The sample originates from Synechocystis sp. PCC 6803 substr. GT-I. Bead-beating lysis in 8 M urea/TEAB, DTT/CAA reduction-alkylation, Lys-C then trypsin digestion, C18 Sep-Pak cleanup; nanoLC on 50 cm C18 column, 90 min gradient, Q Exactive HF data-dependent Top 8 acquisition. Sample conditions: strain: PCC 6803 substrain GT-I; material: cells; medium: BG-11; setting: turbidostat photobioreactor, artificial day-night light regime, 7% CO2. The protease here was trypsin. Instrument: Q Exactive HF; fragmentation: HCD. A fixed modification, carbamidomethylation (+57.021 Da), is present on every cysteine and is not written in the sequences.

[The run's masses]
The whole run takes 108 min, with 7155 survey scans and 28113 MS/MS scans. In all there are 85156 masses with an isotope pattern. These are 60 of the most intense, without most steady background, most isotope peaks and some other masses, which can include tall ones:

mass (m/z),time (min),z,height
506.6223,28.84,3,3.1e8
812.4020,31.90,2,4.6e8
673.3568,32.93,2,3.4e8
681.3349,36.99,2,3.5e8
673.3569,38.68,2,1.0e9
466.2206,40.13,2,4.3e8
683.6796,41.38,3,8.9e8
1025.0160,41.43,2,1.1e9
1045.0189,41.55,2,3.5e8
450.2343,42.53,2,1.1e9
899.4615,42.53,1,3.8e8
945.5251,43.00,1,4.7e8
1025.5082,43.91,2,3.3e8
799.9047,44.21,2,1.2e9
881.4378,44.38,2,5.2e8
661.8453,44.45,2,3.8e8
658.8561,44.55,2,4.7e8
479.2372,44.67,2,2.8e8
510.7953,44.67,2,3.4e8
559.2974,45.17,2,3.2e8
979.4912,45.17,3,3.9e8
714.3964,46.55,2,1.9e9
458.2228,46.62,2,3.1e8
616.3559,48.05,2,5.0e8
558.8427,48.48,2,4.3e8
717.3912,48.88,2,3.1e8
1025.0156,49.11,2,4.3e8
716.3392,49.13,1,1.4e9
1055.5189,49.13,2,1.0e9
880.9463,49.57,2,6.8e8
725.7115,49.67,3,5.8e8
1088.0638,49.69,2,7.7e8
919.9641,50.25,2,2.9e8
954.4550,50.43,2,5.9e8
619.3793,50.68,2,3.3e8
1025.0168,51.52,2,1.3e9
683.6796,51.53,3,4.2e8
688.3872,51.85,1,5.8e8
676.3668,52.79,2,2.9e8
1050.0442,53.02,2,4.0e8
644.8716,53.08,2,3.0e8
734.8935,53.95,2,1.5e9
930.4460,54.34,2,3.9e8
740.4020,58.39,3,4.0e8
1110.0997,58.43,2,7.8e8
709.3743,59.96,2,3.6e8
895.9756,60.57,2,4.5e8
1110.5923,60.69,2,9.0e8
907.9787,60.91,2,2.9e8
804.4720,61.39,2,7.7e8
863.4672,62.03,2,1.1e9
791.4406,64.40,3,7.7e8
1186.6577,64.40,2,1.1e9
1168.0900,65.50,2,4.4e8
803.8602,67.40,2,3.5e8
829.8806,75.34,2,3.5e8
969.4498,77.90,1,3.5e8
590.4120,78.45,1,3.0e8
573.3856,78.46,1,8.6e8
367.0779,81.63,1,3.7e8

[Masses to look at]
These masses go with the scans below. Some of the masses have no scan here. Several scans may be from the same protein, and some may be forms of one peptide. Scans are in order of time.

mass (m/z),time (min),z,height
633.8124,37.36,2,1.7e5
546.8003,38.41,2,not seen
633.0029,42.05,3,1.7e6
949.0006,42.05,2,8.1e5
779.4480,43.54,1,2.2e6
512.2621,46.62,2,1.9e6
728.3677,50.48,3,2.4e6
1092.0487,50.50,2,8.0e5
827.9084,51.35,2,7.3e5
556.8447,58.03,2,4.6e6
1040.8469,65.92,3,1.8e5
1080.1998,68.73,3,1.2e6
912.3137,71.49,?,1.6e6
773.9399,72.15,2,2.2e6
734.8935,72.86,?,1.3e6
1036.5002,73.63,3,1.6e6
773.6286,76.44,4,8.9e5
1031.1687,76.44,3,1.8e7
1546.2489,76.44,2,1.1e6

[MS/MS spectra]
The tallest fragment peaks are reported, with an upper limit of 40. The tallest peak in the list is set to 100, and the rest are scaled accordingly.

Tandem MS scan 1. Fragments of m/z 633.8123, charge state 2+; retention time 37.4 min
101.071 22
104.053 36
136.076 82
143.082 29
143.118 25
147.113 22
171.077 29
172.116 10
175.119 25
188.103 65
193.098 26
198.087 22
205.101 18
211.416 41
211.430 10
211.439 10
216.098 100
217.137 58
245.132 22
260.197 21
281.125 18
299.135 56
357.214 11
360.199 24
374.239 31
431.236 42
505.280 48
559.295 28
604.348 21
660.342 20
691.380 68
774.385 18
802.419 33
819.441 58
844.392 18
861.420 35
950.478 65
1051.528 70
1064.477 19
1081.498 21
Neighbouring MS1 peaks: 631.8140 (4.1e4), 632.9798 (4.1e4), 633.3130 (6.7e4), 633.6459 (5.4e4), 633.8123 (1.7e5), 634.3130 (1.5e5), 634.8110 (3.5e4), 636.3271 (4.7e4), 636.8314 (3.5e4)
Fragment matches: 147.113 [y1]; 260.197 [y2]; 374.239 [y3]; 505.280 [y4]; 604.348 [y5]; 691.380 [y6]; 819.441 [y7]; 950.478 [y8]; 1051.528 [y9]; 216.098 [b2]; 357.214 [y3-NH3]; 802.419 [y7-NH3]; 198.087 [b2-H2O]; 299.135 [b3-H2O]; 188.103 [a2]; 101.071 [imm(Q)]; 104.053 [imm(M)]
Top candidate: NTTMQSVMNLK (99%)
Probably mixed in: MLGQSSLVGYSNTQAANR [z=3] - 175.119 [y1]; 245.132 [b2]; 360.199 [y3]; 431.236 [y4]; 559.295 [y5]; 660.342 [y6]; 774.385 [y7]; 861.420 [y8]; 1081.498 [y10]

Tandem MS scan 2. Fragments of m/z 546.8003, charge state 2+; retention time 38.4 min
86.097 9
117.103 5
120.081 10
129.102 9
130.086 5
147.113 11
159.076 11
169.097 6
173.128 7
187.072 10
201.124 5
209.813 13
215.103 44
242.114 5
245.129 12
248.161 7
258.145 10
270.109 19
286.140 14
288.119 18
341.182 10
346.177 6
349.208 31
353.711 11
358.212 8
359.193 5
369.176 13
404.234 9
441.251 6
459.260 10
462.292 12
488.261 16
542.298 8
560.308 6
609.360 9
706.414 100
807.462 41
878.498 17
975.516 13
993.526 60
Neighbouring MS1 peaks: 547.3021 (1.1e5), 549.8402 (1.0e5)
Fragment matches: 147.113 [y1]; 248.161 [y2]; 349.208 [y3]; 462.292 [y4]; 609.360 [y5]; 706.414 [y6]; 353.711 [y6++]; 807.462 [y7]; 404.234 [y7++]; 878.498 [y8]; 993.526 [y9]; 215.103 [b2]; 286.140 [b3]; 129.102 [y1-H2O]; 130.086 [y1-NH3]; 975.516 [y9-H2O]; 488.261 [y9-H2O++]; 369.176 [b4-H2O]; 258.145 [a3]; 159.076 [internal N[Deamidated]A-CO]; 187.072 [internal N[Deamidated]A]; 245.129 [internal PF]; 270.109 [internal N[Deamidated]AT-H2O]; 288.119 [internal N[Deamidated]AT]; 346.177 [internal TPF]; 358.212 [internal PFI]; 459.260 [internal TPFI]; 560.308 [internal PFITT]; 86.097 [imm(L/I)]; 120.081 [imm(F)]
Top candidate: VN[Deamidated]ATPFITTK (99%)

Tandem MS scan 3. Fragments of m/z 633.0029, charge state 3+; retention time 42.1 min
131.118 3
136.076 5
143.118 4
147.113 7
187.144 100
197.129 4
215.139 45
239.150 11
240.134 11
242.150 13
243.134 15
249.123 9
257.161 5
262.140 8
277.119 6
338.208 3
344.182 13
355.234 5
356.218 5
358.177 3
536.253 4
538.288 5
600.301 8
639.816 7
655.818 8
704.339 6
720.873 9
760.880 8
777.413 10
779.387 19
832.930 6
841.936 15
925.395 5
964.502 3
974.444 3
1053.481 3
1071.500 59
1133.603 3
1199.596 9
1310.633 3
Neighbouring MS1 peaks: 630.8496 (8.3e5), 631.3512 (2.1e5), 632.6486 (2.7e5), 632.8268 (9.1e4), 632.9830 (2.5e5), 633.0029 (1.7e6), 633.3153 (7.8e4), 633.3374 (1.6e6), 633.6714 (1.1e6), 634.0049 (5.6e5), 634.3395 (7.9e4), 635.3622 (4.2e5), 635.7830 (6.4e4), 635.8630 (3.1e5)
Fragment matches: 147.113 [y1]; 262.140 [y2]; 538.288 [y4]; 974.444 [y8]; 1071.500 [y9]; 536.253 [y9++]; 1199.596 [y10]; 600.301 [y10++]; 720.873 [y12++]; 777.413 [y13++]; 841.936 [y14++]; 215.139 [b2]; 344.182 [b3]; 1053.481 [y9-H2O]; 1310.633 [y11-NH3]; 655.818 [y11-NH3++]; 832.930 [y14-H2O++]; 197.129 [b2-H2O]; 187.144 [a2]; 242.150 [internal LQ]; 243.134 [internal LE]; 257.161 [internal QK]; 338.208 [internal LEI-H2O]; 355.234 [internal ILQ]; 356.218 [internal LEI]; 136.076 [imm(Y)]
Top candidate: TLEILQKPGSYEYLDK (99%)

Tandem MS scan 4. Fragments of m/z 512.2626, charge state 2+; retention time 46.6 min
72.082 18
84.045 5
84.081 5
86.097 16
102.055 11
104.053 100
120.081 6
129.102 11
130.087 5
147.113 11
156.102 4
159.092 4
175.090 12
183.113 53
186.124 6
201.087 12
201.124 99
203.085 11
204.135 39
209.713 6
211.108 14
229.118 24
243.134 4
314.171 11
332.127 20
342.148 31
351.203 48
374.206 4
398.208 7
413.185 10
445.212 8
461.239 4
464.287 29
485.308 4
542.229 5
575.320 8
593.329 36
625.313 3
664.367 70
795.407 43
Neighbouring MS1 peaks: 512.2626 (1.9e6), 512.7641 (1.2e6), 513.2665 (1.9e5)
Fragment matches: 147.113 [y1]; 204.135 [y2]; 351.203 [y3]; 464.287 [y4]; 593.329 [y5]; 664.367 [y6]; 795.407 [y7]; 398.208 [y7++]; 229.118 [b2]; 129.102 [y1-H2O]; 130.087 [y1-NH3]; 186.124 [y2-H2O]; 575.320 [y5-H2O]; 211.108 [b2-H2O]; 342.148 [b3-H2O]; 413.185 [b4-H2O]; 542.229 [b5-H2O]; 102.055 [a1]; 201.124 [a2]; 175.090 [internal MA-CO]; 201.087 [internal AE]; 203.085 [internal MA]; 243.134 [internal EL]; 314.171 [internal AEL]; 332.127 [internal MAE]; 445.212 [internal MAEL]; 461.239 [internal AELF]; 72.082 [imm(V)]; 84.045 [imm(E-H2O)]; 84.081 [imm(K-NH3)]; 86.097 [imm(L/I)]; 104.053 [imm(M)]; 120.081 [imm(F)]
Top candidate: EVMAELFGK (99%)

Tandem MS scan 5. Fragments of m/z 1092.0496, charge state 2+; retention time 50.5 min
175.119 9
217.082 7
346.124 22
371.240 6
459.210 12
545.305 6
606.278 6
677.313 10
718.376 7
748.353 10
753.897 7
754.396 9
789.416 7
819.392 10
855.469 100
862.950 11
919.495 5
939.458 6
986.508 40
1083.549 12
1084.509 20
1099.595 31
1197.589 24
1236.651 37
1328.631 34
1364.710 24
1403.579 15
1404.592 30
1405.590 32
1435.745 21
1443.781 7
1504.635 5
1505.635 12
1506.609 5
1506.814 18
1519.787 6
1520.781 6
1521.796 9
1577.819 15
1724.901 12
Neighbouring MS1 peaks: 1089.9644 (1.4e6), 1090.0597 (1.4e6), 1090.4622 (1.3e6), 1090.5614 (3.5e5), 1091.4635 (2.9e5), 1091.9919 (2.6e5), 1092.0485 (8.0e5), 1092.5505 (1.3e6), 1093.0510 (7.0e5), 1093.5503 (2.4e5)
Fragment matches: 175.119 [y1]; 371.240 [y3]; 545.305 [y5]; 855.469 [y9]; 986.508 [y10]; 1099.595 [y11]; 1236.651 [y12]; 1364.710 [y13]; 1435.745 [y14]; 718.376 [y14++]; 753.897 [y15++]; 1577.819 [y16]; 789.416 [y16++]; 1724.901 [y17]; 862.950 [y17++]; 919.495 [y18++]; 217.082 [b2]; 346.124 [b3]; 459.210 [b4]; 606.278 [b5]; 677.313 [b6]; 748.353 [b7]; 819.392 [b8]; 1084.509 [b10]; 1197.589 [b11]; 1328.631 [b12]; 754.396 [y15++ isotope]
Top candidate: SEEIFAAAQHLMPGGVSSPVR (99%)

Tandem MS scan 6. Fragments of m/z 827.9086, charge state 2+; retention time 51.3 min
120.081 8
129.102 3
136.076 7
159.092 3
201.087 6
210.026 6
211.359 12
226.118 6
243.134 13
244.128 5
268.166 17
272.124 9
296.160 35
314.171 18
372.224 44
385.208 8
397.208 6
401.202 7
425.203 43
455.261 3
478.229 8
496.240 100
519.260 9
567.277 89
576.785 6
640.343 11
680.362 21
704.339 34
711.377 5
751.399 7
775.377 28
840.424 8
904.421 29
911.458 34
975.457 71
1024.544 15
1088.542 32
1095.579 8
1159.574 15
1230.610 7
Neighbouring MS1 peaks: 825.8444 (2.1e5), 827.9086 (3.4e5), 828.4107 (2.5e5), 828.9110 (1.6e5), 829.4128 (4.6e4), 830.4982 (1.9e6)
Fragment matches: 372.224 [y3]; 519.260 [y4]; 704.339 [y6]; 775.377 [y7]; 904.421 [y8]; 975.457 [y9]; 1088.542 [y10]; 1159.574 [y11]; 1230.610 [y12]; 296.160 [b3]; 425.203 [b4]; 496.240 [b5]; 567.277 [b6]; 680.362 [b7]; 751.399 [b8]; 129.102 [y1-H2O]; 455.261 [y4-CH4SO]; 640.343 [y6-CH4SO]; 711.377 [y7-CH4SO]; 840.424 [y8-CH4SO]; 911.458 [y9-CH4SO]; 1024.544 [y10-CH4SO]; 1095.579 [y11-CH4SO]; 478.229 [b5-H2O]; 268.166 [a3]; 397.208 [a4]; 201.087 [internal EA]; 226.118 [internal PQ]; 243.134 [internal IE]; 272.124 [internal EAA]; 314.171 [internal AIE]; 385.208 [internal AIEA]
Top candidate: [Gln->pyro-Glu]-QAIEAAIAEAGQM[Oxidation]PQK (99%)

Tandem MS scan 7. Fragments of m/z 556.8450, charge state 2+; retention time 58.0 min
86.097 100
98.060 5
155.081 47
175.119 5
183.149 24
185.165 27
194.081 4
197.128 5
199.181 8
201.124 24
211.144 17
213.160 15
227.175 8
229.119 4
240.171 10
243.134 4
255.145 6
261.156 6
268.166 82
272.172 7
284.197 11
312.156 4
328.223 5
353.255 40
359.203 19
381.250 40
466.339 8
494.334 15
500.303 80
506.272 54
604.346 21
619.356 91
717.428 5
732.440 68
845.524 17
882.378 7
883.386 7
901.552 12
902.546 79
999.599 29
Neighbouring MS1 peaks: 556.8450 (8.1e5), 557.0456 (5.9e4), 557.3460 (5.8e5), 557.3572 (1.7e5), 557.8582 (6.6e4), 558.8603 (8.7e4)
Fragment matches: 175.119 [y1]; 272.172 [y2]; 359.203 [y3]; 506.272 [y4]; 619.356 [y5]; 732.440 [y6]; 845.524 [y7]; 902.546 [y8]; 999.599 [y9]; 500.303 [y9++]; 211.144 [b2]; 268.166 [b3]; 381.250 [b4]; 494.334 [b5]; 255.145 [y2-NH3]; 183.149 [a2]; 240.171 [a3]; 353.255 [a4]; 466.339 [a5]; 155.081 [internal PG]; 199.181 [internal LI-CO]; 227.175 [internal LI]; 86.097 [imm(L/I)]
Top candidate: IPGLILFSPR (99%)
Probably mixed in: LVALLPFVNK [z=2] - 213.160 [b2]; 261.156 [y2]; 284.197 [b3]; 604.346 [y5]; 717.428 [y6]; 901.552 [y8]

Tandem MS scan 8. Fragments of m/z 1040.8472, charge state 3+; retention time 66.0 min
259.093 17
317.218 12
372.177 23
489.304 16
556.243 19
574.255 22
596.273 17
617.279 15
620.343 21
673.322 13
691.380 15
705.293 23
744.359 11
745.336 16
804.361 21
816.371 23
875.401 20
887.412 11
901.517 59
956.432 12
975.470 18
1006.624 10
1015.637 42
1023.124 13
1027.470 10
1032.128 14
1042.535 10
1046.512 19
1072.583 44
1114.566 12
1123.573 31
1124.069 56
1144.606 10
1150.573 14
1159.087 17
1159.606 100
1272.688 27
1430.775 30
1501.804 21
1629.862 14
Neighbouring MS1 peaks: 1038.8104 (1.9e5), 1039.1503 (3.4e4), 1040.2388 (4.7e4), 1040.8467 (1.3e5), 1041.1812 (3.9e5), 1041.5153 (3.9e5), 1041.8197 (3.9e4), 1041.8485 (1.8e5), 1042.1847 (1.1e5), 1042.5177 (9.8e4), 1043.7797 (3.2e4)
Fragment matches: 317.218 [y3]; 489.304 [y5]; 620.343 [y6]; 691.380 [y7]; 901.517 [y9]; 1072.583 [y11]; 1159.606 [y12]; 1272.688 [y13]; 1430.775 [y15]; 1501.804 [y16]; 1629.862 [y17]; 1123.573 [y23++]; 1159.087 [y24++]; 259.093 [b2]; 372.177 [b3]; 574.255 [b5]; 705.293 [b6]; 804.361 [b7]; 875.401 [b8]; 1114.566 [y23-H2O++]; 1150.573 [y24-NH3++]; 556.243 [b5-H2O]; 617.279 [internal PAGPMY]; 1124.069 [y23++ isotope]
Top candidate: EEIMAMVAPAGPMYQAGTLSGNPLAMTAGIK (99%)

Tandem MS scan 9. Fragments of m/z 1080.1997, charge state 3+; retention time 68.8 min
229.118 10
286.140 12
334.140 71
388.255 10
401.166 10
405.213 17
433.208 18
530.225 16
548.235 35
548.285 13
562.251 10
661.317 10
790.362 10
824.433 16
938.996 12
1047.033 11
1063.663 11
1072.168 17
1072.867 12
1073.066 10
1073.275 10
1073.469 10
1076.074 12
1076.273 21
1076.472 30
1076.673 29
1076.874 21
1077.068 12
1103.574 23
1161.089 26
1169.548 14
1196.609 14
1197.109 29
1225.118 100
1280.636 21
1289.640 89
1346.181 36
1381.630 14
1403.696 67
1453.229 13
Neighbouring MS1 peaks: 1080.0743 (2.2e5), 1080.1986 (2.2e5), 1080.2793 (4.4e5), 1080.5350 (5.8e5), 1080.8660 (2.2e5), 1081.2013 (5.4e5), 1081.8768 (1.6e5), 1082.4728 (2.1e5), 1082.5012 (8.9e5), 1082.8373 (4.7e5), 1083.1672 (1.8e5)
Fragment matches: 388.255 [y4]; 548.285 [y5]; 824.433 [y7]; 1169.548 [y10]; 1381.630 [y12]; 938.996 [y16++]; 1047.033 [y18++]; 1103.574 [y19++]; 1161.089 [y20++]; 1196.609 [y21++]; 1225.118 [y22++]; 1289.640 [y23++]; 1403.696 [y25++]; 1453.229 [y26++]; 334.140 [b3]; 433.208 [b4]; 548.235 [b5]; 661.317 [b6]; 790.362 [b7]; 1280.636 [y23-H2O++]; 530.225 [b5-H2O]; 405.213 [a4]; 229.118 [internal EV]; 286.140 [internal GEV]; 401.166 [internal GEVD]; 1197.109 [y21++ isotope]
Top candidate: FGEVDIEGADLTDIILRPDTEDYLCGLAK (99%)

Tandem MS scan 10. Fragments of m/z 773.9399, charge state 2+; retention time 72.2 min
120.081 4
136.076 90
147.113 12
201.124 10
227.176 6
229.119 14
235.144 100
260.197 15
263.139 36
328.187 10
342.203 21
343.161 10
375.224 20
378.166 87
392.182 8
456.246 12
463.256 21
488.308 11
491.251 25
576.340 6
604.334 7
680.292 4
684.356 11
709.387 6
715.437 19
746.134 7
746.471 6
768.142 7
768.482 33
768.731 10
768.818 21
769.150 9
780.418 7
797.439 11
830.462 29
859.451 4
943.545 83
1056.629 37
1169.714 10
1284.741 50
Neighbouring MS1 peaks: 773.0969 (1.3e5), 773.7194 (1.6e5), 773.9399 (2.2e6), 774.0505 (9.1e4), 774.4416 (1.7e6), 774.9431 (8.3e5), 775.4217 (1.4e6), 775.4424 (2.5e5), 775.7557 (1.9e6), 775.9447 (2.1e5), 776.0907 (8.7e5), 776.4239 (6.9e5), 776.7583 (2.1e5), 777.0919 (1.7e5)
Fragment matches: 147.113 [y1]; 260.197 [y2]; 375.224 [y3]; 488.308 [y4]; 715.437 [y6]; 830.462 [y7]; 943.545 [y8]; 1056.629 [y9]; 1169.714 [y10]; 1284.741 [y11]; 263.139 [b2]; 378.166 [b3]; 491.251 [b4]; 604.334 [b5]; 235.144 [a2]; 463.256 [a4]; 576.340 [a5]; 201.124 [internal DL-CO]; 227.176 [internal LI]; 229.119 [internal DL]; 328.187 [internal VDL]; 342.203 [internal DLI]; 343.161 [internal LDN]; 456.246 [internal ILDN]; 136.076 [imm(Y)]
Top candidate: YVDLILDNLLDLK (99%)

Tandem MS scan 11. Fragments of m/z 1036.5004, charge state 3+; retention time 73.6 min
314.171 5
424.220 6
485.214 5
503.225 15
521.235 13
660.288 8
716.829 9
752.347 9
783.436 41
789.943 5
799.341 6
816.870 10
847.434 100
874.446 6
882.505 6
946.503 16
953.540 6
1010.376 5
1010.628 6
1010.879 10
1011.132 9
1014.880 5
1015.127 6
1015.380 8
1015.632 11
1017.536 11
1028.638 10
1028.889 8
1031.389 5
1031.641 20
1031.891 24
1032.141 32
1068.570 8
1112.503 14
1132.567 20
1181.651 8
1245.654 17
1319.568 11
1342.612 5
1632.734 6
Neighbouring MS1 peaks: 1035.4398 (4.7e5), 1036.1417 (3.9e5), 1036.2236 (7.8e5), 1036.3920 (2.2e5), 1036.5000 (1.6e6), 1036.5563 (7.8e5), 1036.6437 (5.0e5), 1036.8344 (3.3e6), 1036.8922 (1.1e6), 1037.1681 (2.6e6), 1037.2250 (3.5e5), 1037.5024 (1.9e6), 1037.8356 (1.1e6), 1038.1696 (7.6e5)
Fragment matches: 847.434 [y7]; 424.220 [y7++]; 946.503 [y8]; 1017.536 [y9]; 1132.567 [y10]; 1245.654 [y11]; 521.235 [b6]; 1319.568 [b13]; 1632.734 [b16]; 783.436 [y7-CH4SO]; 882.505 [y8-CH4SO]; 953.540 [y9-CH4SO]; 1068.570 [y10-CH4SO]; 1181.651 [y11-CH4SO]; 503.225 [b6-H2O]; 314.171 [internal LAE]
Top candidate: GTSFGAPCAQENVLAEMVIDAVPSIEM[Oxidation]VR (90%)

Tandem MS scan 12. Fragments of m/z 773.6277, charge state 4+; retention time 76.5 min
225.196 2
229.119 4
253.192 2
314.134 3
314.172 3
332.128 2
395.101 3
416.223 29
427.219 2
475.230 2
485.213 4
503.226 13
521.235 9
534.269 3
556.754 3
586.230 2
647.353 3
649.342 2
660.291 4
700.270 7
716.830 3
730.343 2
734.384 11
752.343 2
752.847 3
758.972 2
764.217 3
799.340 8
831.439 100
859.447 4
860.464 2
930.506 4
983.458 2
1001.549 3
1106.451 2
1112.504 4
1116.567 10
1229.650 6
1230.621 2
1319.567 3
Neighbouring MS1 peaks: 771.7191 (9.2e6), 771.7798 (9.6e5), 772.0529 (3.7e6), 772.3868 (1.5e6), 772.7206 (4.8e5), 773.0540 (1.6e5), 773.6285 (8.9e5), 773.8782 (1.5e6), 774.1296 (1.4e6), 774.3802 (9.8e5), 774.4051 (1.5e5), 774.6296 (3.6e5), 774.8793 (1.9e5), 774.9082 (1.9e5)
Compared with scan 11, this peptide measures about 16.00 Da lighter. Recurring here: that scan's b6 and b13. Moved by the same mass, divided by the ion's charge: that scan's y7 to 831.439, y7++ to 416.223, y8 to 930.506, y9 to 1001.549, y10 to 1116.567.
Fragment matches: 534.269 [y4]; 647.353 [y5]; 734.384 [y6]; 831.439 [y7]; 416.223 [y7++]; 930.506 [y8]; 1001.549 [y9]; 1116.567 [y10]; 1229.650 [y11]; 521.235 [b6]; 1106.451 [b11]; 1319.567 [b13]; 503.226 [b6-H2O]; 229.119 [internal ID]; 314.172 [internal LAE]; 332.128 [internal AEM]; 427.219 [internal PSIE]; 586.230 [internal PCAQE]; 700.270 [internal PCAQEN]
Top candidate: GTSFGAPCAQENVLAEMVIDAVPSIEMVR (90%)

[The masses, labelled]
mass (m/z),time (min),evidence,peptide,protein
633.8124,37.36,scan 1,NTTMQSVMNLK,sll1178
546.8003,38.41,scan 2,VN[Deamidated]ATPFITTK,hemL
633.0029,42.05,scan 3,TLEILQKPGSYEYLDK,hemL
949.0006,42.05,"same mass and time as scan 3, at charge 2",TLEILQKPGSYEYLDK,hemL
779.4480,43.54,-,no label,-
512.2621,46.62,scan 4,EVMAELFGK,pdhA
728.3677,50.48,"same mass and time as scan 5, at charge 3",SEEIFAAAQHLMPGGVSSPVR,hemL
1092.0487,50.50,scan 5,SEEIFAAAQHLMPGGVSSPVR,hemL
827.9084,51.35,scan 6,[Gln->pyro-Glu]-QAIEAAIAEAGQM[Oxidation]PQK,Sll2002 protein (P73680)
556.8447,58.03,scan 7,IPGLILFSPR,Sll2002 protein (P73680)
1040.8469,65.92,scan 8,EEIMAMVAPAGPMYQAGTLSGNPLAMTAGIK,hemL
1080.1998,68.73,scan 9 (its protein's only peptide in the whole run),FGEVDIEGADLTDIILRPDTEDYLCGLAK,Sll0274 protein (P74392) (rests on one peptide)
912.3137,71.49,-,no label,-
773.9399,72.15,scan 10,YVDLILDNLLDLK,sll1178
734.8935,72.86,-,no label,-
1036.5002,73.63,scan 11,GTSFGAPCAQENVLAEMVIDAVPSIEM[Oxidation]VR,hemL
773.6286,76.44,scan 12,GTSFGAPCAQENVLAEMVIDAVPSIEMVR,hemL
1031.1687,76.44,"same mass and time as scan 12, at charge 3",GTSFGAPCAQENVLAEMVIDAVPSIEMVR,hemL
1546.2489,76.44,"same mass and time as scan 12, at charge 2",GTSFGAPCAQENVLAEMVIDAVPSIEMVR,hemL

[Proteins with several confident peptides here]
- Scans 1 and 10: 2 peptides of Uncharacterized protein sll1178 (sll1178, P74178). These scans cover residues 219-231 and 441-451 of its 615 residues.
- Scans 2, 3, 5, 8, 11 and 12: 5 peptides of Glutamate-1-semialdehyde 2,1-aminomutase (hemL, Q55665). These scans cover residues 2-32, 90-118 and 288-334 of its 433 residues.
- Scans 6 and 7: 2 peptides of Sll2002 protein (sll2002, P73680). These scans cover residues 60-75 and 194-203 of its 292 residues.